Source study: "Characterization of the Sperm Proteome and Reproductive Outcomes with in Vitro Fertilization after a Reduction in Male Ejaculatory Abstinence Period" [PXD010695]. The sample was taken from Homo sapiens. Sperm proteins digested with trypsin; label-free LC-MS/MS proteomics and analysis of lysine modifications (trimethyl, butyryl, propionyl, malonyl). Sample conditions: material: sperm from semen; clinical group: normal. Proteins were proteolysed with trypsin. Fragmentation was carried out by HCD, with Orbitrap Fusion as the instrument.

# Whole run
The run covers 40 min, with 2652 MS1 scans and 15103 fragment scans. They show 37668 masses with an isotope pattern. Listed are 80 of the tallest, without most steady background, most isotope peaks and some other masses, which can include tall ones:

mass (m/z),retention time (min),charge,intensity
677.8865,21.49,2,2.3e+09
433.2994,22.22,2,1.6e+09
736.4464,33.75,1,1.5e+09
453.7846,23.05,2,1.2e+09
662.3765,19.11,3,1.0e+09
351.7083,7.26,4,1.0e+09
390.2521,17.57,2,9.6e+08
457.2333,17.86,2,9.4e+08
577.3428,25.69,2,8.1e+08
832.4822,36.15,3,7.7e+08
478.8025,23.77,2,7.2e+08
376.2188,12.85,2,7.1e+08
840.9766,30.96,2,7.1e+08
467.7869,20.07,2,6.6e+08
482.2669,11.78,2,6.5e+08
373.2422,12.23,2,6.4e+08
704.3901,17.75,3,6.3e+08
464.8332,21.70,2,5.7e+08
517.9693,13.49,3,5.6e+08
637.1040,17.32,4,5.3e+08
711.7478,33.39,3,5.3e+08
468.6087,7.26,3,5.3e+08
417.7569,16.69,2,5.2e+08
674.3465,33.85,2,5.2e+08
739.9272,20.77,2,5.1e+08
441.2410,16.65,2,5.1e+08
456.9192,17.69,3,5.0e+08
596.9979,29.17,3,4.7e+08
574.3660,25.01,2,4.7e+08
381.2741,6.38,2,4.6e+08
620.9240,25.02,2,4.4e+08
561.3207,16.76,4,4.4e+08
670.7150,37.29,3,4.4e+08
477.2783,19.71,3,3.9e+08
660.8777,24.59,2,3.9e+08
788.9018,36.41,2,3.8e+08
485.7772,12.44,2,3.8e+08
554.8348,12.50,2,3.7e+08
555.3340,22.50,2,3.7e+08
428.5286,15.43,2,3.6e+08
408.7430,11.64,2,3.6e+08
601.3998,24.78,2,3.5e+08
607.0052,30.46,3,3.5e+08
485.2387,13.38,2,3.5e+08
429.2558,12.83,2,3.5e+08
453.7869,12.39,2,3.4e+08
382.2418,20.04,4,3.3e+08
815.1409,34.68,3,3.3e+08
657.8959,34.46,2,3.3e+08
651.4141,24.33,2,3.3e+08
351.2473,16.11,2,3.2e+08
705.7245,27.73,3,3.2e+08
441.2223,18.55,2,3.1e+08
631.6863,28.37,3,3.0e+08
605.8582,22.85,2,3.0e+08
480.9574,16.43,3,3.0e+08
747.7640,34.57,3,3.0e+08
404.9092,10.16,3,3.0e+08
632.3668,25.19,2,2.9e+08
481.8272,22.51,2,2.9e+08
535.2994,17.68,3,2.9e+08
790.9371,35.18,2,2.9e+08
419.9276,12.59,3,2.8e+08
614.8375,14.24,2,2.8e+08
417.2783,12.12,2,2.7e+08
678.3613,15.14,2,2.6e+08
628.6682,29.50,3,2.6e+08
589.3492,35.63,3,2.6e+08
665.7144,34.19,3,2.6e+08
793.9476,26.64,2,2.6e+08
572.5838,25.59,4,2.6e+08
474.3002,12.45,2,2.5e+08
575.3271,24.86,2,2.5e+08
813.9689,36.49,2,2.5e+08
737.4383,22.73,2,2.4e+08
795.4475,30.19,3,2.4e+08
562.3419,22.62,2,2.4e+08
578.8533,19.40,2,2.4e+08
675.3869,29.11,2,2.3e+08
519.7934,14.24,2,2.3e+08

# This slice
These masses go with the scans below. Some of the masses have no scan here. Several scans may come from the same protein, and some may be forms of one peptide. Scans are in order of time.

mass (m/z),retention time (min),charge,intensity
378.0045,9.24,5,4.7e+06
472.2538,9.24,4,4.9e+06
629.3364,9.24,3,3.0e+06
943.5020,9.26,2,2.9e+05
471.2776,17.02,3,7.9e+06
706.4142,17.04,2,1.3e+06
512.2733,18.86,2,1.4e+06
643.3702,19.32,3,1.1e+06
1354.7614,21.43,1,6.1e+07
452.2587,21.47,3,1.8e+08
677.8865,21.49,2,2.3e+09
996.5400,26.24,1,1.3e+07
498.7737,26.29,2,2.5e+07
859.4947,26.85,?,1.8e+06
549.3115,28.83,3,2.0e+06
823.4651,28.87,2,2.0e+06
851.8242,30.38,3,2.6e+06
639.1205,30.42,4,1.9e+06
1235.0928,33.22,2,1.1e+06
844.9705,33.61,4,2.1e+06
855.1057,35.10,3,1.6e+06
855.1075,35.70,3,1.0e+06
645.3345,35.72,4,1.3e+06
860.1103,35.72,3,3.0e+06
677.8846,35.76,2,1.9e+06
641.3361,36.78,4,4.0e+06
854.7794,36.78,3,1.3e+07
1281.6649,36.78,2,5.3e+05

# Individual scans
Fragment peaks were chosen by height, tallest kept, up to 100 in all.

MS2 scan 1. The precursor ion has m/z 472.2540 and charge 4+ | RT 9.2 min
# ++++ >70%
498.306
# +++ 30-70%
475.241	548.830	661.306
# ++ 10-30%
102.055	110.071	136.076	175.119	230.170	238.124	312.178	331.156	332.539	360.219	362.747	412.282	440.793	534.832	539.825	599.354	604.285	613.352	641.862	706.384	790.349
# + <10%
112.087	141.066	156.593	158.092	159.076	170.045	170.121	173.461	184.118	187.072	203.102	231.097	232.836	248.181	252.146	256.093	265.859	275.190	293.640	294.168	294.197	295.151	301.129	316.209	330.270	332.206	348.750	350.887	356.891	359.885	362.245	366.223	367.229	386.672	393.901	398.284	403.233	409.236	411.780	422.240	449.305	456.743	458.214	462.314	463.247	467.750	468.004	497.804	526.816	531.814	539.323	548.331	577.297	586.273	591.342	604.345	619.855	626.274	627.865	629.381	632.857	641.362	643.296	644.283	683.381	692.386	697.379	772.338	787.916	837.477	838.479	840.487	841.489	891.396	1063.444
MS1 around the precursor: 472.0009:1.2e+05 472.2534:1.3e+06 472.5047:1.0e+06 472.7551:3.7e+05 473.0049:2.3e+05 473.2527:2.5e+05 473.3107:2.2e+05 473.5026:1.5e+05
Fragment matches: 175.119 (y1+ +R), 312.178 (y2+ +H), 156.593 (y2++), 475.241 (y3+ +Y), 238.124 (y3++), 604.285 (y4+ +E), 661.306 (y5+ +G), 331.156 (y5++), 790.349 (y6+ +E), 891.396 (y7+ +T), 1063.444 (y9+ +GD), 367.229 (b1+ +[+229.1629]-H), 184.118 (b1++), 362.747 (b2++ +K[+229.1629]), 412.282 (b3++ +V), 275.190 (b3+++), 440.793 (b4++ +G), 294.197 (b4+++), 498.306 (b5++ +D), 332.539 (b5+++), 548.830 (b6++ +T), 366.223 (b6+++), 613.352 (b7++ +E), 409.236 (b7+++), 641.862 (b8++ +G), 706.384 (b9++ +E), 787.916 (b10++ +Y), 158.092 (y1-NH3+), 294.168 (y2-H2O+), 295.151 (y2-NH3+), 458.214 (y3-NH3+), 586.273 (y4-H2O+), 293.640 (y4-H2O++), 643.296 (y5-H2O+), 644.283 (y5-NH3+), 772.338 (y6-H2O+), 386.672 (y6-H2O++), 539.825 (b6-H2O++), 604.345 (b7-H2O++), 632.857 (b8-H2O++), 697.379 (b9-H2O++), 467.750 (precursor-H2O++++), 159.076 (internal EG-CO), 187.072 (internal EG), 203.102 (internal TE-CO), 231.097 (internal TE), 301.129 (internal YH), 629.381 (internal K[+229.1629]VGD), 102.055 (Imm-E), 110.071 (Imm-H), 112.087 (Imm-R-NH3), 136.076 (Imm-Y), 230.170 (cleaved tag), 468.004 (precursor-H2O++++ isotope)
Candidate: [+229.1629]-HK[+229.1629]VGDTEGEYHR
Reliability: near certain
Protein: A-kinase anchor protein 4 (AKAP4, Q5JQC9)

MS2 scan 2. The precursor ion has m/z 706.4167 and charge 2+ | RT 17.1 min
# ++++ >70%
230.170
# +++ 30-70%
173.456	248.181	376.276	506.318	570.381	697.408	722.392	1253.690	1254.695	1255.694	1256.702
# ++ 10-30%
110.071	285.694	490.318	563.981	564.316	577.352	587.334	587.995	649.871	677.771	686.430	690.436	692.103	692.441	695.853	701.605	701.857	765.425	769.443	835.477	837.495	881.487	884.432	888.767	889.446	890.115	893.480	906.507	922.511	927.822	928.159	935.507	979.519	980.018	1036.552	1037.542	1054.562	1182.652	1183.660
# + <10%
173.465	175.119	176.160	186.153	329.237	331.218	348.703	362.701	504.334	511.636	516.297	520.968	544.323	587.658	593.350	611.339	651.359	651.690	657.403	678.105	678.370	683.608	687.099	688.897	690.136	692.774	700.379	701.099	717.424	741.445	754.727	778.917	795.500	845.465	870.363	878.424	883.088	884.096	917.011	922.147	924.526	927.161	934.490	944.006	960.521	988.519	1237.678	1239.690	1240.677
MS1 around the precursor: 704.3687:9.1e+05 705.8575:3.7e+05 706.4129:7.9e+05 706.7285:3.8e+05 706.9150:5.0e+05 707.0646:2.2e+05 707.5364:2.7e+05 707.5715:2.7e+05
Fragment matches: 376.276 (y1+ +K[+229.1629]), 490.318 (y2+ +N), 577.352 (y3+ +S), 690.436 (y4+ +L), 906.507 (y6+ +SE), 506.318 (b2+ +[+229.1629]-LY), 593.350 (b3+ +S), 722.392 (b4+ +E), 835.477 (b5+ +L), 922.511 (b6+ +S), 1036.552 (b7+ +N), 697.408 (precursor-H2O++), 230.170 (cleaved tag)
Candidate: [+229.1629]-LYSELSNK[+229.1629]
Reliability: near certain
Protein: A-kinase anchor protein 4 (AKAP4, Q5JQC9)

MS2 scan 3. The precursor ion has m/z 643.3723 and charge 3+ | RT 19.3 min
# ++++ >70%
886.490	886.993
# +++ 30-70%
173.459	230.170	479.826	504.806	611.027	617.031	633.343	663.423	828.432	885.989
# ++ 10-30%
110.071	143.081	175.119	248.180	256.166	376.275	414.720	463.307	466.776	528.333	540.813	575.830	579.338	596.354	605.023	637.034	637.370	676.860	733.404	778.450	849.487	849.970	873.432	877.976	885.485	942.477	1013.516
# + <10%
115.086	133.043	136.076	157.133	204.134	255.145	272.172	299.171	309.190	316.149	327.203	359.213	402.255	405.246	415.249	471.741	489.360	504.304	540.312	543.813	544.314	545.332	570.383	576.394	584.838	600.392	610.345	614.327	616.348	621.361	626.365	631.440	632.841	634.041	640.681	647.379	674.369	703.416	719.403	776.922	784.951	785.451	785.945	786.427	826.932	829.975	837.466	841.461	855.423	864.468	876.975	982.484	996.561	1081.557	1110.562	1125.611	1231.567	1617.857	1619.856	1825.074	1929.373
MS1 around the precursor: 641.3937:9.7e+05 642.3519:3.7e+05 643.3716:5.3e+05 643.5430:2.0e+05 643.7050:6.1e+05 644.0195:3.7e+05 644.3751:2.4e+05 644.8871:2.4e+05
Fragment matches: 376.275 (y1+ +K[+229.1629]), 463.307 (y2+ +S), 576.394 (y3+ +I), 663.423 (y4+ +S), 778.450 (y5+ +D), 849.487 (y6+ +A), 996.561 (y7+ +F), 1125.611 (y8+ +E), 785.451 (y10++ +SK[+229.1629]), 359.213 (b1+ +[+229.1629]-E), 402.255 (b3++ +SK[+229.1629]), 466.776 (b4++ +E), 540.312 (b5++ +F), 575.830 (b6++ +A), 633.343 (b7++ +D), 676.860 (b8++ +S), 733.404 (b9++ +I), 776.922 (b10++ +S), 637.370 (precursor-H2O+++), 316.149 (internal DSI), 230.170 (cleaved tag), 540.813 (b5++ isotope)
Candidate: [+229.1629]-ESK[+229.1629]EFADSISK[+229.1629]
Reliability: near certain
Protein: A-kinase anchor protein 4 (AKAP4, Q5JQC9)

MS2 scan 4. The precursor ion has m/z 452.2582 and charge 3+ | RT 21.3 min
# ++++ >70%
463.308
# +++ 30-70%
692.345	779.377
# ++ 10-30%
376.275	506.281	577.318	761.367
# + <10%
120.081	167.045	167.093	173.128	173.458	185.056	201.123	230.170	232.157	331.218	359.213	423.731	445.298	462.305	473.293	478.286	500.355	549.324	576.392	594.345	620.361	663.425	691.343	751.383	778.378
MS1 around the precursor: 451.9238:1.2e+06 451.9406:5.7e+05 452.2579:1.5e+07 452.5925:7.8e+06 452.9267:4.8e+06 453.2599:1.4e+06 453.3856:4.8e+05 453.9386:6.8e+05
Relative to scan 3, the neutral mass is about 573.34 Da lighter. Recurring here: scan 3's b1+, y1+, y2+, y3+ and y4+.
Fragment matches: 376.275 (y1+ +K[+229.1629]), 463.308 (y2+ +S), 232.157 (y2++), 576.392 (y3+ +I), 663.425 (y4+ +S), 359.213 (b1+ +[+229.1629]-E), 506.281 (b2+ +F), 577.318 (b3+ +A), 692.345 (b4+ +D), 779.377 (b5+ +S), 445.298 (y2-H2O+), 761.367 (b5-H2O+), 331.218 (a1+), 478.286 (a2+), 549.324 (a3+), 751.383 (a5+), 173.128 (internal SI-CO), 201.123 (internal SI), 120.081 (Imm-F), 230.170 (cleaved tag)
Candidate: [+229.1629]-EFADSISK[+229.1629]
Reliability: near certain
Protein: A-kinase anchor protein 4 (AKAP4, Q5JQC9)

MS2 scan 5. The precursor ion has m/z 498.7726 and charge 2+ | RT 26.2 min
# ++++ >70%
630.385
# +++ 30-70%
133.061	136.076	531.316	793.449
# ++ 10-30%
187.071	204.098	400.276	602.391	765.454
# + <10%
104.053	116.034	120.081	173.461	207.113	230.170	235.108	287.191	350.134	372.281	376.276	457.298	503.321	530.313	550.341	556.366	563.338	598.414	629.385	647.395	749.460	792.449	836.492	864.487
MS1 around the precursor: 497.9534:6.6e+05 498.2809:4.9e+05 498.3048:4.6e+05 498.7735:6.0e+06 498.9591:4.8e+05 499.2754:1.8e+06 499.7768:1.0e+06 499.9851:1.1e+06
Fragment matches: 133.061 (y1+ +N), 204.098 (y2+ +A), 287.191 (b1+ +[+229.1629]-G), 400.276 (b2+ +L), 531.316 (b3+ +M), 630.385 (b4+ +V), 793.449 (b5+ +Y), 864.487 (b6+ +A), 116.034 (y1-NH3+), 187.071 (y2-NH3+), 350.134 (y3-NH3+), 372.281 (a2+), 503.321 (a3+), 602.391 (a4+), 765.454 (a5+), 836.492 (a6+), 207.113 (internal YA-CO), 235.108 (internal YA), 104.053 (Imm-M), 136.076 (Imm-Y), 230.170 (cleaved tag)
Candidate: [+229.1629]-GLMVYAN
Reliability: near certain
Protein: A-kinase anchor protein 4 (AKAP4, Q5JQC9)

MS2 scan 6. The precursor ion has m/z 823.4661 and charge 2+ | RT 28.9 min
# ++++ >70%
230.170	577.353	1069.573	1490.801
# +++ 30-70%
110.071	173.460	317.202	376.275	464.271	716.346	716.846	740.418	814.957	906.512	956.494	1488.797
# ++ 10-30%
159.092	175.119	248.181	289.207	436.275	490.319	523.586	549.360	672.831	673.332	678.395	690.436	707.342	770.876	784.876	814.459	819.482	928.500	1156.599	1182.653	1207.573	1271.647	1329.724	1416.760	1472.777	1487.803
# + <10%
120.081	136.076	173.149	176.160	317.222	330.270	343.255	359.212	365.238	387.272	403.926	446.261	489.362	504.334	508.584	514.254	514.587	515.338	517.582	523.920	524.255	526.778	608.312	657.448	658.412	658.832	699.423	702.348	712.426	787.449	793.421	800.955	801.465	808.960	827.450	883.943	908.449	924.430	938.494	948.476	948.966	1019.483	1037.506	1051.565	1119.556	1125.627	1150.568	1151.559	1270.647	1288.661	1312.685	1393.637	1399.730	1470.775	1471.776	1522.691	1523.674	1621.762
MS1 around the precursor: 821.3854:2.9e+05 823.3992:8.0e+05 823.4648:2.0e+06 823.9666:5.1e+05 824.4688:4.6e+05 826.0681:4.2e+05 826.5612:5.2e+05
Against scan 2, this peptide measures about 234.10 Da heavier. The peaks in common include scan 2's y1+, y2+, y4+ and y6+. Moved by the same mass: that scan's b2+ to 740.418 (b4+ here), b3+ to 827.450 (b5+ here), b4+ to 956.494 (b6+ here), b5+ to 1069.573 (b7+ here), b6+ to 1156.599 (b8+ here).
Fragment matches: 376.275 (y1+ +K[+229.1629]), 490.319 (y2+ +N), 690.436 (y4+ +LS), 819.482 (y5+ +E), 906.512 (y6+ +S), 1182.653 (y8+ +LY), 1329.724 (y9+ +F), 317.202 (b1+ +[+229.1629]-S), 464.271 (b2+ +F), 577.353 (b3+ +L), 740.418 (b4+ +Y), 827.450 (b5+ +S), 956.494 (b6+ +E), 1069.573 (b7+ +L), 1156.599 (b8+ +S), 1270.647 (b9+ +N), 801.465 (y5-H2O+), 526.778 (y7-NH3++), 1312.685 (y9-NH3+), 446.261 (b2-H2O+), 1051.565 (b7-H2O+), 289.207 (a1+), 436.275 (a2+), 549.360 (a3+), 712.426 (a4+), 928.500 (a6+), 814.459 (precursor-H2O++), 814.957 (precursor-NH3++), 120.081 (Imm-F), 136.076 (Imm-Y), 230.170 (cleaved tag), 1271.647 (b9+ isotope)
Candidate: [+229.1629]-SFLYSELSNK[+229.1629]
Reliability: near certain
Protein: A-kinase anchor protein 4 (AKAP4, Q5JQC9)

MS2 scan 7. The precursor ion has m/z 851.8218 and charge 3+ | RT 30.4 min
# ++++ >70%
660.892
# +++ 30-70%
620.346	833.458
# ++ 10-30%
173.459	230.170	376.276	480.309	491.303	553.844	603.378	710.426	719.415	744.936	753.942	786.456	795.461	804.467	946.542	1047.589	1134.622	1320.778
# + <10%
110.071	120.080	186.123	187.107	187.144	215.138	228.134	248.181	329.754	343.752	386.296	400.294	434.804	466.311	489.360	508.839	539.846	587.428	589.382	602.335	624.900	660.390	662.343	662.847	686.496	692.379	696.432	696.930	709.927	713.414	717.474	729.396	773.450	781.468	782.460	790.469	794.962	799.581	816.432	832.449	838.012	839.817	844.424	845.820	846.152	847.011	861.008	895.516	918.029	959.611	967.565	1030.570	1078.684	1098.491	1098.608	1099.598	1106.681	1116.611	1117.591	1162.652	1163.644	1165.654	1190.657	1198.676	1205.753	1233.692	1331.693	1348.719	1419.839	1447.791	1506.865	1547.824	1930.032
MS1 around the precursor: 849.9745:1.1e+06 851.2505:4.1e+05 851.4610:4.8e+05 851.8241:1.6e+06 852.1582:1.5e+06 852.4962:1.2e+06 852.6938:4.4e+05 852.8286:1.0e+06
Fragment matches: 376.276 (y1+ +K[+229.1629]), 491.303 (y2+ +D), 620.346 (y3+ +E), 719.415 (y4+ +V), 833.458 (y5+ +N), 946.542 (y6+ +L), 1047.589 (y7+ +T), 1134.622 (y8+ +S), 1233.692 (y9+ +V), 1348.719 (y10+ +D), 1447.791 (y11+ +V), 587.428 (b1+ +[+229.1629]-K[+229.1629]), 686.496 (b2+ +V), 343.752 (b2++), 799.581 (b3+ +I), 400.294 (b3++), 959.611 (b4+ +C[+57.0215]), 480.309 (b4++), 1106.681 (b5+ +F), 553.844 (b5++), 1205.753 (b6+ +V), 603.378 (b6++), 1320.778 (b7+ +D), 660.892 (b7++), 1419.839 (b8+ +V), 710.426 (b8++), 1506.865 (b9+ +S), 753.942 (b9++), 804.467 (b10++ +T), 861.008 (b11++ +L), 918.029 (b12++ +N), 967.565 (b13++ +V), 602.335 (y3-H2O+), 816.432 (y5-NH3+), 1030.570 (y7-NH3+), 1116.611 (y8-H2O+), 1117.591 (y8-NH3+), 1331.693 (y10-NH3+), 744.936 (b9-H2O++), 795.461 (b10-H2O++), 1078.684 (a5+), 845.820 (precursor-H2O+++), 846.152 (precursor-NH3+++), 187.107 (internal VS), 187.144 (internal TL-CO), 215.138 (internal TL), 228.134 (internal LN), 120.080 (Imm-F), 230.170 (cleaved tag)
Candidate: [+229.1629]-K[+229.1629]VIC[+57.0215]FVDVSTLNVEDK[+229.1629]
Reliability: near certain
Protein: A-kinase anchor protein 4 (AKAP4, Q5JQC9)

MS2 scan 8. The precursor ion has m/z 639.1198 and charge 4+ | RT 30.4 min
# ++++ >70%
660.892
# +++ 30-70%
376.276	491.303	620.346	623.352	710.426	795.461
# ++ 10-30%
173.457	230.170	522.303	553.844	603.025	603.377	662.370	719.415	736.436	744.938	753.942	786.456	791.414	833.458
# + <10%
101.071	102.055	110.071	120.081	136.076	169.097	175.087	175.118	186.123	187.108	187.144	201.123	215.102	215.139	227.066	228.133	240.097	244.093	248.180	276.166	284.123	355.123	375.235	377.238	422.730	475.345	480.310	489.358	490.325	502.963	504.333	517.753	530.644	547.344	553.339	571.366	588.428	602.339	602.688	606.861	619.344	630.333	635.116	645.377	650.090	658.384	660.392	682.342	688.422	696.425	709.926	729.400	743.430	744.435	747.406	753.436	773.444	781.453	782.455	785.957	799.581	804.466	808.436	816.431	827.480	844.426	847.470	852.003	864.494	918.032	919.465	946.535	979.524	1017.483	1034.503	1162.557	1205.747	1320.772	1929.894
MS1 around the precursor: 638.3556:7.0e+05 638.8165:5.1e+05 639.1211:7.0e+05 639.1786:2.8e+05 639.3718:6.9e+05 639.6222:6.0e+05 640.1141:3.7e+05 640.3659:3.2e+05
Same neutral mass as scan 7, in a different charge state and at about the same time. Shared peaks include scan 7's b10++, b12++, y1+, y2+, y3+, y4+, y5+ and y6+.
Fragment matches: 376.276 (y1+ +K[+229.1629]), 491.303 (y2+ +D), 620.346 (y3+ +E), 719.415 (y4+ +V), 833.458 (y5+ +N), 946.535 (y6+ +L), 799.581 (b3+ +[+229.1629]-K[+229.1629]VI), 480.310 (b4++ +C[+57.0215]), 553.844 (b5++ +F), 1205.747 (b6+ +V), 603.377 (b6++), 1320.772 (b7+ +D), 660.892 (b7++), 710.426 (b8++ +V), 753.942 (b9++ +S), 804.466 (b10++ +T), 918.032 (b12++ +LN), 602.339 (y3-H2O+), 816.431 (y5-NH3+), 744.938 (b9-H2O++), 795.461 (b10-H2O++), 852.003 (b11-H2O++), 169.097 (internal VS-H2O), 187.108 (internal VS), 187.144 (internal TL-CO), 215.102 (internal VD), 215.139 (internal TL), 228.133 (internal LN), 102.055 (Imm-E), 120.081 (Imm-F), 230.170 (cleaved tag)
Candidate: [+229.1629]-K[+229.1629]VIC[+57.0215]FVDVSTLNVEDK[+229.1629]
Reliability: near certain
Protein: A-kinase anchor protein 4 (AKAP4, Q5JQC9)

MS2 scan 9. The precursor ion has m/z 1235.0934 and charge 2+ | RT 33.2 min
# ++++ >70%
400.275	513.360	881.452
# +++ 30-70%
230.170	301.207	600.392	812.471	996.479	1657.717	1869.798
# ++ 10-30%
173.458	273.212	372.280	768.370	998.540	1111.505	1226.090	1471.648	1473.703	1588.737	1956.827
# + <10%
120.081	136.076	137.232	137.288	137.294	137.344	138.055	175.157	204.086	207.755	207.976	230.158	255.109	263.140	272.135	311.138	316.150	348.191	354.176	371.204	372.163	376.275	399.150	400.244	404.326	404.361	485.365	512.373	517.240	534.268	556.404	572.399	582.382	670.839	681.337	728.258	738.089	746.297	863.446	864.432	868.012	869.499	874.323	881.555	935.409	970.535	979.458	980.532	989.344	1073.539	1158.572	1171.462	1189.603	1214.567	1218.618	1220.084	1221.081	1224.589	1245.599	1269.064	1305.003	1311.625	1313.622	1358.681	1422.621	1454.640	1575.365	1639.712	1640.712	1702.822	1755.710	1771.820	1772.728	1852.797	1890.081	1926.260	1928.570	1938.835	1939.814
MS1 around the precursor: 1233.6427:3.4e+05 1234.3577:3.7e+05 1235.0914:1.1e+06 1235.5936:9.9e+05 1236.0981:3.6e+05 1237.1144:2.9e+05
Fragment matches: 272.135 (y2+ +N[-17.0265]R), 371.204 (y3+ +V), 534.268 (y4+ +Y), 681.337 (y5+ +F), 768.370 (y6+ +S), 881.452 (y7+ +L), 996.479 (y8+ +D), 1111.505 (y9+ +D), 1224.589 (y10+ +I), 1311.625 (y11+ +S), 1471.648 (y12+ +C[+57.0215]), 1657.717 (y14+ +GE), 1869.798 (y16+ +PD), 935.409 (y16++), 1956.827 (y17+ +S), 301.207 (b1+ +[+229.1629]-A), 400.275 (b2+ +V), 513.360 (b3+ +I), 600.392 (b4+ +S), 812.471 (b6+ +PD), 869.499 (b7+ +G), 998.540 (b8+ +E), 1158.572 (b9+ +C[+57.0215]), 1245.599 (b10+ +S), 1358.681 (b11+ +I), 1473.703 (b12+ +D), 1588.737 (b13+ +D), 255.109 (y2-NH3+), 354.176 (y3-NH3+), 517.240 (y4-NH3+), 863.446 (y7-H2O+), 864.432 (y7-NH3+), 979.458 (y8-NH3+), 1639.712 (y14-H2O+), 1755.710 (y15-NH3+), 1939.814 (y17-NH3+), 582.382 (b4-H2O+), 980.532 (b8-H2O+), 273.212 (a1+), 372.280 (a2+), 485.365 (a3+), 572.399 (a4+), 970.535 (a8+), 1226.090 (precursor-H2O++), 263.140 (internal YV), 311.138 (internal FY), 316.150 (internal SID), 348.191 (internal LSF), 399.150 (internal PDGE), 120.081 (Imm-F), 136.076 (Imm-Y), 230.170 (cleaved tag), 1640.712 (y14-H2O+ isotope)
Candidate: [+229.1629]-AVISPDGEC[+57.0215]SIDDLSFYVN[-17.0265]R
Reliability: likely
Protein: A-kinase anchor protein 4 (AKAP4, Q5JQC9), if the peptide is right

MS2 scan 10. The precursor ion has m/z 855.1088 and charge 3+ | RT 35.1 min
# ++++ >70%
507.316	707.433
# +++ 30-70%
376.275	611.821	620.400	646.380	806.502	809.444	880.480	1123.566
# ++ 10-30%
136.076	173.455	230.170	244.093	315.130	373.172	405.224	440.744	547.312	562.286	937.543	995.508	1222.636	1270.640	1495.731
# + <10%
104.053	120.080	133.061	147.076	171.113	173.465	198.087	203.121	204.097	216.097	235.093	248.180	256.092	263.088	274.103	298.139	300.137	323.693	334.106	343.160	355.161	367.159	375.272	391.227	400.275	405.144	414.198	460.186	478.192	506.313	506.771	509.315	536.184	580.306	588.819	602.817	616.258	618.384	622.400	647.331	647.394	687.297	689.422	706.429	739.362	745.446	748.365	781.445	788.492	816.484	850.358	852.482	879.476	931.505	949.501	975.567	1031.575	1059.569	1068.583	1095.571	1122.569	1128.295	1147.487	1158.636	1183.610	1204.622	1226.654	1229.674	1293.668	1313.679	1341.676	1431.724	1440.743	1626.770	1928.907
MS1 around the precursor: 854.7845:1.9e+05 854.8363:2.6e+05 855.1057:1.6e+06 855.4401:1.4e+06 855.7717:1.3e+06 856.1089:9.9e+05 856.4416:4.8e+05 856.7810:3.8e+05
Fragment matches: 376.275 (y1+ +K[+229.1629]), 507.316 (y2+ +M), 620.400 (y3+ +L), 707.433 (y4+ +S), 806.502 (y5+ +V), 937.543 (y6+ +M), 1068.583 (y7+ +M), 1183.610 (y8+ +D), 1270.640 (y9+ +S), 1341.676 (y10+ +A), 1440.743 (y11+ +V), 400.275 (b2+ +[+229.1629]-GL), 547.312 (b3+ +M[+15.9949]), 646.380 (b4+ +V), 809.444 (b5+ +Y), 880.480 (b6+ +A), 995.508 (b7+ +N[+0.9840]), 1123.566 (b8+ +Q), 1222.636 (b9+ +V), 1293.668 (b10+ +A), 1495.731 (b12+ +SD), 1626.770 (b13+ +M), 689.422 (y4-H2O+), 788.492 (y5-H2O+), 745.446 (b5-CH4SO+), 816.484 (b6-CH4SO+), 931.505 (b7-CH4SO+), 1059.569 (b8-CH4SO+), 1158.636 (b9-CH4SO+), 1204.622 (b9-H2O+), 1229.674 (b10-CH4SO+), 1431.724 (b12-CH4SO+), 618.384 (a4+), 781.445 (a5+), 852.482 (a6+), 1095.571 (a8+), 171.113 (internal VA), 216.097 (internal N[+0.9840]Q-CO), 235.093 (internal MM-CO), 244.093 (internal N[+0.9840]Q), 256.092 (internal ASD-H2O), 263.088 (internal MM), 274.103 (internal ASD), 315.130 (internal AN[+0.9840]Q), 334.106 (internal SDM), 343.160 (internal N[+0.9840]QV), 373.172 (internal VASD), 405.144 (internal ASDM), 414.198 (internal AN[+0.9840]QV), 478.192 (internal YAN[+0.9840]Q), 104.053 (Imm-M), 136.076 (Imm-Y), 230.170 (cleaved tag)
Candidate: [+229.1629]-GLM[+15.9949]VYAN[+0.9840]QVASDMMVSLMK[+229.1629]
Reliability: near certain
Protein: A-kinase anchor protein 4 (AKAP4, Q5JQC9)

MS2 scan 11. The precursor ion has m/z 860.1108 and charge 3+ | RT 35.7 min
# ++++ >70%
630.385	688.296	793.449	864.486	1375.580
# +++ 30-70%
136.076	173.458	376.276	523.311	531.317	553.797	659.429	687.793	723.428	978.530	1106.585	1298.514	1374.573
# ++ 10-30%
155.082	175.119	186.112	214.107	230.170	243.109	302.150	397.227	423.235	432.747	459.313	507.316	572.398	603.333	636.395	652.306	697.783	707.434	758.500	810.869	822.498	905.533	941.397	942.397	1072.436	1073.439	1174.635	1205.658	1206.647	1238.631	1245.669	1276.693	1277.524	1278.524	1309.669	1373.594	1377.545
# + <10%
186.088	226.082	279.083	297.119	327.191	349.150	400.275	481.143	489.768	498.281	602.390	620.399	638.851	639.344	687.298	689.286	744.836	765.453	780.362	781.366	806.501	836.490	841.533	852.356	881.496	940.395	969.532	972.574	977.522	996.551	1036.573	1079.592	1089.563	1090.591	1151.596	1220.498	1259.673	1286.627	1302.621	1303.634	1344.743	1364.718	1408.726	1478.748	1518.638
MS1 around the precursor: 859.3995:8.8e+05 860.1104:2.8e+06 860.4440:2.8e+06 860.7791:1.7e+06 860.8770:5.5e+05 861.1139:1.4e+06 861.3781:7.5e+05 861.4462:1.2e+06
Against scan 5, this peptide measures about 1581.78 Da heavier. Shared peaks include that scan's b2+, b3+, b4+, b5+ and b6+.
Fragment matches: 376.276 (y1+ +K[+229.1629]), 523.311 (y2+ +M[+15.9949]), 636.395 (y3+ +L), 723.428 (y4+ +S), 822.498 (y5+ +V), 969.532 (y6+ +M[+15.9949]), 1302.621 (y9+ +SDM), 400.275 (b2+ +[+229.1629]-GL), 531.317 (b3+ +M), 630.385 (b4+ +V), 793.449 (b5+ +Y), 864.486 (b6+ +A), 978.530 (b7+ +N), 1106.585 (b8+ +Q), 1205.658 (b9+ +V), 1276.693 (b10+ +A), 1478.748 (b12+ +SD), 459.313 (y2-CH4SO+), 572.398 (y3-CH4SO+), 659.429 (y4-CH4SO+), 758.500 (y5-CH4SO+), 905.533 (y6-CH4SO+), 1036.573 (y7-CH4SO+), 1151.596 (y8-CH4SO+), 1238.631 (y9-CH4SO+), 1309.669 (y10-CH4SO+), 1089.563 (b8-NH3+), 1259.673 (b10-NH3+), 602.390 (a4+), 765.453 (a5+), 836.490 (a6+), 349.150 (internal YAN), 481.143 (internal SDMM[+15.9949]), 136.076 (Imm-Y), 230.170 (cleaved tag), 1303.634 (y9+ isotope)
Candidate: [+229.1629]-GLMVYANQVASDMM[+15.9949]VSLM[+15.9949]K[+229.1629]
Reliability: very likely
Also possible: [+229.1629]-GLMVYANQVASDM[+15.9949]MVSLM[+15.9949]K[+229.1629] (long shot)
Protein: A-kinase anchor protein 4 (AKAP4, Q5JQC9)

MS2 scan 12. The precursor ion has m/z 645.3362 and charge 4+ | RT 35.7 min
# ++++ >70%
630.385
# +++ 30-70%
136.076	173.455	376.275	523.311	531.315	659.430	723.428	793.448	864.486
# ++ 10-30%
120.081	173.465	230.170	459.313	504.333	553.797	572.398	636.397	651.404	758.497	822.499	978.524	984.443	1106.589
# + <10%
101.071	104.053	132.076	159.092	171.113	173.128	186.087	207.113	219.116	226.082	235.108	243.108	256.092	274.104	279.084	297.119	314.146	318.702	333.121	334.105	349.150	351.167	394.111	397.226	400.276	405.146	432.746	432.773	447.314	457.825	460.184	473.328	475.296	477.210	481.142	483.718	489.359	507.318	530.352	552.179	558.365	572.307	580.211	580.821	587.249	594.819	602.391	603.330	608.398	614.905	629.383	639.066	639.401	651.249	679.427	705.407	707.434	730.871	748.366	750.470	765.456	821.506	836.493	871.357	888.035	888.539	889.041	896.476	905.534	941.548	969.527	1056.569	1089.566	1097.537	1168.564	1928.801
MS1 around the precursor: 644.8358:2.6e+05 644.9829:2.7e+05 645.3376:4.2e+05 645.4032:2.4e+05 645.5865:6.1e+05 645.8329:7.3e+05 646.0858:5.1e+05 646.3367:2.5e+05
The same neutral mass as scan 11, in a different charge state and at about the same time. Recurring here: scan 11's b7+, b8+, y1+, y2+, y3+, y4+, y5+ and y6+.
Fragment matches: 376.275 (y1+ +K[+229.1629]), 523.311 (y2+ +M[+15.9949]), 636.397 (y3+ +L), 318.702 (y3++), 723.428 (y4+ +S), 822.499 (y5+ +V), 969.527 (y6+ +M[+15.9949]), 400.276 (b2+ +[+229.1629]-GL), 531.315 (b3+ +M), 630.385 (b4+ +V), 793.448 (b5+ +Y), 864.486 (b6+ +A), 978.524 (b7+ +N), 1106.589 (b8+ +Q), 459.313 (y2-CH4SO+), 572.398 (y3-CH4SO+), 659.430 (y4-CH4SO+), 758.497 (y5-CH4SO+), 905.534 (y6-CH4SO+), 1089.566 (b8-NH3+), 602.391 (a4+), 765.456 (a5+), 836.493 (a6+), 171.113 (internal VA), 186.087 (internal AN), 207.113 (internal YA-CO), 235.108 (internal YA), 243.108 (internal NQ), 256.092 (internal ASD-H2O), 274.104 (internal ASD), 279.084 (internal MM[+15.9949]), 314.146 (internal ANQ), 334.105 (internal SDM), 349.150 (internal YAN), 394.111 (internal DMM[+15.9949]), 405.146 (internal ASDM), 477.210 (internal YANQ), 481.142 (internal SDMM[+15.9949]), 101.071 (Imm-Q), 104.053 (Imm-M), 136.076 (Imm-Y), 230.170 (cleaved tag)
Candidate: [+229.1629]-GLMVYANQVASDMM[+15.9949]VSLM[+15.9949]K[+229.1629]
Reliability: very likely
Also possible: [+229.1629]-GLMVYANQVASDM[+15.9949]MVSLM[+15.9949]K[+229.1629] (long shot)
Protein: A-kinase anchor protein 4 (AKAP4, Q5JQC9)

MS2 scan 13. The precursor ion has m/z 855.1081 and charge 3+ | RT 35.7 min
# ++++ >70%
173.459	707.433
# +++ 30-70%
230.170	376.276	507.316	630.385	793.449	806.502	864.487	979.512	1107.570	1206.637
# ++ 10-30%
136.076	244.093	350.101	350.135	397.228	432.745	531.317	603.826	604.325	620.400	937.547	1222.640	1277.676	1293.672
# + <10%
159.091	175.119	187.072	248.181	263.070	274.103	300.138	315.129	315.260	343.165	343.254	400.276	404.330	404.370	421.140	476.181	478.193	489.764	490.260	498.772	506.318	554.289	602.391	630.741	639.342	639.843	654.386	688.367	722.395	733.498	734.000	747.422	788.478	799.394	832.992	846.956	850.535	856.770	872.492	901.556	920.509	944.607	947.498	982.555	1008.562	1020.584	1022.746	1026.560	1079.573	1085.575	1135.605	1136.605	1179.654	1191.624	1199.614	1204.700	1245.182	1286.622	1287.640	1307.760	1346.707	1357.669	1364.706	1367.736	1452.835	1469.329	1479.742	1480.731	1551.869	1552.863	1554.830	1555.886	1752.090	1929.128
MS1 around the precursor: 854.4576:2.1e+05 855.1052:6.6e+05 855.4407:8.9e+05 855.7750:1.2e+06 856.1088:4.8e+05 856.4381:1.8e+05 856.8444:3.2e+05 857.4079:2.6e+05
The same precursor as scan 10. A modification may sit on another residue here, which would move the fragments between the two sites. Shared peaks include scan 10's b2+, y1+, y2+, y3+, y4+, y5+ and y6+.
Fragment matches: 376.276 (y1+ +K[+229.1629]), 507.316 (y2+ +M), 620.400 (y3+ +L), 707.433 (y4+ +S), 806.502 (y5+ +V), 937.547 (y6+ +M), 1199.614 (y8+ +DM[+15.9949]), 1357.669 (y10+ +AS), 400.276 (b2+ +[+229.1629]-GL), 531.317 (b3+ +M), 630.385 (b4+ +V), 793.449 (b5+ +Y), 864.487 (b6+ +A), 979.512 (b7+ +N[+0.9840]), 1107.570 (b8+ +Q), 1206.637 (b9+ +V), 1277.676 (b10+ +A), 1364.706 (b11+ +S), 1479.742 (b12+ +D), 602.391 (y3-H2O+), 920.509 (y6-NH3+), 1020.584 (y7-CH4SO+), 1135.605 (y8-CH4SO+), 1222.640 (y9-CH4SO+), 1293.672 (y10-CH4SO+), 1346.707 (b11-H2O+), 1079.573 (a8+), 187.072 (internal AN[+0.9840]), 244.093 (internal N[+0.9840]Q), 263.070 (internal DM[+15.9949]), 274.103 (internal ASD), 315.129 (internal AN[+0.9840]Q), 350.101 (internal SDM[+15.9949]), 350.135 (internal YAN[+0.9840]), 421.140 (internal ASDM[+15.9949]), 478.193 (internal YAN[+0.9840]Q), 136.076 (Imm-Y), 230.170 (cleaved tag), 1136.605 (y8-CH4SO+ isotope)
Candidate: [+229.1629]-GLMVYAN[+0.9840]QVASDM[+15.9949]MVSLMK[+229.1629]
Reliability: very likely
Protein: A-kinase anchor protein 4 (AKAP4, Q5JQC9)

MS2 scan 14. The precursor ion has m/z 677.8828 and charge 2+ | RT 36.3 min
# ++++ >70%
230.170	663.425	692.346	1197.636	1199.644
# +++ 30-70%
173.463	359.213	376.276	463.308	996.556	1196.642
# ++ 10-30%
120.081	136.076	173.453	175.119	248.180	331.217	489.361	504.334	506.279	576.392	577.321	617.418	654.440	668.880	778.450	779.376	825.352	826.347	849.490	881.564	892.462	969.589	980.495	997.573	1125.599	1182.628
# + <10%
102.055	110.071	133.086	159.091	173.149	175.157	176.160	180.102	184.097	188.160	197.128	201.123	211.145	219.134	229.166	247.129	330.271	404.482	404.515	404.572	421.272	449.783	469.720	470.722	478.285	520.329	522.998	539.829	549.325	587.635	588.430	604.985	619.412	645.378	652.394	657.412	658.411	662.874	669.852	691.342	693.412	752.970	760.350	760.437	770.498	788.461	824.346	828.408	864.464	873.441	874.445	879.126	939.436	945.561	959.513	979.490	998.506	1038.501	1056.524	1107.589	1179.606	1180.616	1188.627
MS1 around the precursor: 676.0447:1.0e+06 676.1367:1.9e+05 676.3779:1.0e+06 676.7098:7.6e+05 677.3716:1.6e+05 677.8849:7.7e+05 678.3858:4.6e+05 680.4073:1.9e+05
Same neutral mass as scan 4, at another charge, but 15 min later. Recurring here: that scan's b2+, b3+, b4+, b5+, y1+, y2+, y3+ and y4+.
Fragment matches: 376.276 (y1+ +K[+229.1629]), 463.308 (y2+ +S), 576.392 (y3+ +I), 663.425 (y4+ +S), 778.450 (y5+ +D), 849.490 (y6+ +A), 996.556 (y7+ +F), 359.213 (b1+ +[+229.1629]-E), 506.279 (b2+ +F), 577.321 (b3+ +A), 692.346 (b4+ +D), 779.376 (b5+ +S), 892.462 (b6+ +I), 979.490 (b7+ +S), 760.437 (y5-H2O+), 874.445 (b6-H2O+), 331.217 (a1+), 478.285 (a2+), 549.325 (a3+), 864.464 (a6+), 668.880 (precursor-H2O++), 102.055 (Imm-E), 120.081 (Imm-F), 230.170 (cleaved tag)
Candidate: [+229.1629]-EFADSISK[+229.1629]
Reliability: near certain
Protein: A-kinase anchor protein 4 (AKAP4, Q5JQC9)

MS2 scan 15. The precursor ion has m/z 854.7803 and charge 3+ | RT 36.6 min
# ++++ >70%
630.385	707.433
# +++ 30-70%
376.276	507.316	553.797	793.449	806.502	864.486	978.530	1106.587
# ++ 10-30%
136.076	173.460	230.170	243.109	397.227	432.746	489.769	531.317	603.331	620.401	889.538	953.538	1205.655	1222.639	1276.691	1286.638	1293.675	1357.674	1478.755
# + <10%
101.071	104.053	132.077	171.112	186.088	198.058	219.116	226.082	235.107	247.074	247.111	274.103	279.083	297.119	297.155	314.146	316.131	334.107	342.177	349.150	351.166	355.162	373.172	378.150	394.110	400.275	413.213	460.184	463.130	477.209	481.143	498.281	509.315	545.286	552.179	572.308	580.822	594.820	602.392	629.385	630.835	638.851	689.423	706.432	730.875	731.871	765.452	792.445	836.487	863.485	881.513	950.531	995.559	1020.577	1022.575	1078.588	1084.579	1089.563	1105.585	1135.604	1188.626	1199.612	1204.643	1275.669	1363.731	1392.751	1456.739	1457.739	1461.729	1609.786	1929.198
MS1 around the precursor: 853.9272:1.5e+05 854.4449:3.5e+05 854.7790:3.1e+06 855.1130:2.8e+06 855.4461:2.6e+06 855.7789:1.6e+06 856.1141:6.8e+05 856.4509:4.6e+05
Compared with scan 11, this peptide measures about 15.99 Da lighter. Shared peaks include scan 11's b5+, b6+, b7+, b8+, b9+, b10+, b12+ and y1+. Moved by the same mass: that scan's y2+ to 507.316, y3+ to 620.401, y4+ to 707.433, y5+ to 806.502, y6+ to 953.538.
Fragment matches: 376.276 (y1+ +K[+229.1629]), 507.316 (y2+ +M), 620.401 (y3+ +L), 707.433 (y4+ +S), 806.502 (y5+ +V), 953.538 (y6+ +M[+15.9949]), 1084.579 (y7+ +M), 1199.612 (y8+ +D), 1286.638 (y9+ +S), 1357.674 (y10+ +A), 1456.739 (y11+ +V), 400.275 (b2+ +[+229.1629]-GL), 531.317 (b3+ +M), 630.385 (b4+ +V), 793.449 (b5+ +Y), 864.486 (b6+ +A), 978.530 (b7+ +N), 1106.587 (b8+ +Q), 1205.655 (b9+ +V), 1276.691 (b10+ +A), 1363.731 (b11+ +S), 1478.755 (b12+ +D), 1609.786 (b13+ +M), 602.392 (y3-H2O+), 689.423 (y4-H2O+), 889.538 (y6-CH4SO+), 1020.577 (y7-CH4SO+), 1135.604 (y8-CH4SO+), 1222.639 (y9-CH4SO+), 1293.675 (y10-CH4SO+), 1392.751 (y11-CH4SO+), 1089.563 (b8-NH3+), 1188.626 (b9-NH3+), 1461.729 (b12-NH3+), 765.452 (a5+), 836.487 (a6+), 950.531 (a7+), 1078.588 (a8+), 171.112 (internal VA), 186.088 (internal AN), 219.116 (internal M[+15.9949]V-CO), 235.107 (internal YA), 243.109 (internal NQ), 247.074 (internal DM), 247.111 (internal M[+15.9949]V), 274.103 (internal ASD), 279.083 (internal MM[+15.9949]), 314.146 (internal ANQ), 334.107 (internal SDM), 342.177 (internal NQV), 349.150 (internal YAN), 373.172 (internal VASD), 378.150 (internal MM[+15.9949]V), 394.110 (internal DMM[+15.9949]), 413.213 (internal ANQV), 477.209 (internal YANQ), 481.143 (internal SDMM[+15.9949]), 101.071 (Imm-Q), 104.053 (Imm-M), 136.076 (Imm-Y), 230.170 (cleaved tag), 1457.739 (y11+ isotope)
Candidate: [+229.1629]-GLMVYANQVASDMM[+15.9949]VSLMK[+229.1629]
Reliability: near certain
Protein: A-kinase anchor protein 4 (AKAP4, Q5JQC9)

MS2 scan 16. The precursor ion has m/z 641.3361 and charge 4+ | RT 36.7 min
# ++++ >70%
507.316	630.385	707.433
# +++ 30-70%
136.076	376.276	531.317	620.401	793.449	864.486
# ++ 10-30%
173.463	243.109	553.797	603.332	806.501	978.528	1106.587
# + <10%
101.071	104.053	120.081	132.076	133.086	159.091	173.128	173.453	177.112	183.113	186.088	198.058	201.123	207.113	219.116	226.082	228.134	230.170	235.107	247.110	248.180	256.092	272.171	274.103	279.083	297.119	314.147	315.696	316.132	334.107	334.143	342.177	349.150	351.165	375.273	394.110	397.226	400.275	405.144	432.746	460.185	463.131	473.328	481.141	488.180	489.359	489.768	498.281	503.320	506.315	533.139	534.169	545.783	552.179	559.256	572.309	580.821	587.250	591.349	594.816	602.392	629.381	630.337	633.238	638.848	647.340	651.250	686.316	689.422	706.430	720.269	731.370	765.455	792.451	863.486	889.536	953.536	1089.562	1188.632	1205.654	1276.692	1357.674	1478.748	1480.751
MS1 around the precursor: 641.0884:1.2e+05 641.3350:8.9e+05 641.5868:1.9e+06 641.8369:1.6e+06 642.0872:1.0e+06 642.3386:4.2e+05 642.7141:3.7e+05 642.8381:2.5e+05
Same neutral mass as scan 15, at another charge and at about the same time. Recurring here: that scan's b12+, y1+, y2+, y3+, y4+, y5+, y6+ and y10+.
Fragment matches: 376.276 (y1+ +K[+229.1629]), 507.316 (y2+ +M), 620.401 (y3+ +L), 707.433 (y4+ +S), 806.501 (y5+ +V), 953.536 (y6+ +M[+15.9949]), 1357.674 (y10+), 400.275 (b2+ +[+229.1629]-GL), 531.317 (b3+ +M), 630.385 (b4+ +V), 793.449 (b5+ +Y), 864.486 (b6+ +A), 978.528 (b7+ +N), 1106.587 (b8+ +Q), 1205.654 (b9+ +V), 1276.692 (b10+ +A), 1478.748 (b12+ +SD), 602.392 (y3-H2O+), 689.422 (y4-H2O+), 889.536 (y6-CH4SO+), 1089.562 (b8-NH3+), 1188.632 (b9-NH3+), 503.320 (a3+), 765.455 (a5+), 173.128 (internal SL-CO), 183.113 (internal SL-H2O), 186.088 (internal AN), 201.123 (internal SL), 207.113 (internal YA-CO), 219.116 (internal M[+15.9949]V-CO), 228.134 (internal QV), 235.107 (internal YA), 243.109 (internal NQ), 247.110 (internal M[+15.9949]V), 256.092 (internal ASD-H2O), 274.103 (internal ASD), 279.083 (internal MM[+15.9949]), 314.147 (internal ANQ), 316.132 (internal M[+15.9949]VS-H2O), 334.107 (internal SDM), 334.143 (internal M[+15.9949]VS), 342.177 (internal NQV), 349.150 (internal YAN), 394.110 (internal DMM[+15.9949]), 405.144 (internal ASDM), 481.141 (internal SDMM[+15.9949]), 101.071 (Imm-Q), 104.053 (Imm-M), 136.076 (Imm-Y), 230.170 (cleaved tag)
Candidate: [+229.1629]-GLMVYANQVASDMM[+15.9949]VSLMK[+229.1629]
Reliability: very likely
Also possible: [+229.1629]-GLMVYANQVASDM[+15.9949]MVSLMK[+229.1629] (long shot)
Protein: A-kinase anchor protein 4 (AKAP4, Q5JQC9)

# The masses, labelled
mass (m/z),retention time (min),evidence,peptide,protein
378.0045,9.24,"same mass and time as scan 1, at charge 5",[+229.1629]-HK[+229.1629]VGDTEGEYHR,AKAP4
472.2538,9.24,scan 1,[+229.1629]-HK[+229.1629]VGDTEGEYHR,AKAP4
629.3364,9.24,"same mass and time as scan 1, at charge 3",[+229.1629]-HK[+229.1629]VGDTEGEYHR,AKAP4
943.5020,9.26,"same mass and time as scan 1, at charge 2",[+229.1629]-HK[+229.1629]VGDTEGEYHR,AKAP4
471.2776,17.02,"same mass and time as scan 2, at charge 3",[+229.1629]-LYSELSNK[+229.1629],AKAP4
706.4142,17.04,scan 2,[+229.1629]-LYSELSNK[+229.1629],AKAP4
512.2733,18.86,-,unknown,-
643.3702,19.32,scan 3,[+229.1629]-ESK[+229.1629]EFADSISK[+229.1629],AKAP4
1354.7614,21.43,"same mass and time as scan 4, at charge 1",[+229.1629]-EFADSISK[+229.1629],AKAP4
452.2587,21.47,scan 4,[+229.1629]-EFADSISK[+229.1629],AKAP4
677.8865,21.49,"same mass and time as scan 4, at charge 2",[+229.1629]-EFADSISK[+229.1629],AKAP4
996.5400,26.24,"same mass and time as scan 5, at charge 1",[+229.1629]-GLMVYAN,AKAP4
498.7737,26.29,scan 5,[+229.1629]-GLMVYAN,AKAP4
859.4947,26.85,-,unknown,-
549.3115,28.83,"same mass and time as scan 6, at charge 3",[+229.1629]-SFLYSELSNK[+229.1629],AKAP4
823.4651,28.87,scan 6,[+229.1629]-SFLYSELSNK[+229.1629],AKAP4
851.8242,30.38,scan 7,[+229.1629]-K[+229.1629]VIC[+57.0215]FVDVSTLNVEDK[+229.1629],AKAP4
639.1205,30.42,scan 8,[+229.1629]-K[+229.1629]VIC[+57.0215]FVDVSTLNVEDK[+229.1629],AKAP4
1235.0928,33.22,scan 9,[+229.1629]-AVISPDGEC[+57.0215]SIDDLSFYVN[-17.0265]R (uncertain),"AKAP4, if the peptide is right"
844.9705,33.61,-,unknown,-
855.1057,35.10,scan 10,[+229.1629]-GLM[+15.9949]VYAN[+0.9840]QVASDMMVSLMK[+229.1629],AKAP4
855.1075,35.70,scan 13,[+229.1629]-GLMVYAN[+0.9840]QVASDM[+15.9949]MVSLMK[+229.1629],AKAP4
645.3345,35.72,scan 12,[+229.1629]-GLMVYANQVASDMM[+15.9949]VSLM[+15.9949]K[+229.1629] (site uncertain),AKAP4
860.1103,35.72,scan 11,[+229.1629]-GLMVYANQVASDMM[+15.9949]VSLM[+15.9949]K[+229.1629] (site uncertain),AKAP4
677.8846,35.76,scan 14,[+229.1629]-EFADSISK[+229.1629],AKAP4
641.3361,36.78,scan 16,[+229.1629]-GLMVYANQVASDMM[+15.9949]VSLMK[+229.1629] (site uncertain),AKAP4
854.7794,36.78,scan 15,[+229.1629]-GLMVYANQVASDMM[+15.9949]VSLMK[+229.1629],AKAP4
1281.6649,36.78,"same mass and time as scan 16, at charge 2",[+229.1629]-GLMVYANQVASDMM[+15.9949]VSLMK[+229.1629] (site uncertain),AKAP4

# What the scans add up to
- Scans 1, 2, 3, 4, 5, 6, 7, 8, 10, 11, 12, 13, 14, 15 and 16: 8 peptides of A-kinase anchor protein 4 (AKAP4, Q5JQC9). These scans cover residues 40-55, 138-149, 300-309 and 321-350 of its 854 residues. Scan 9 may belong here too.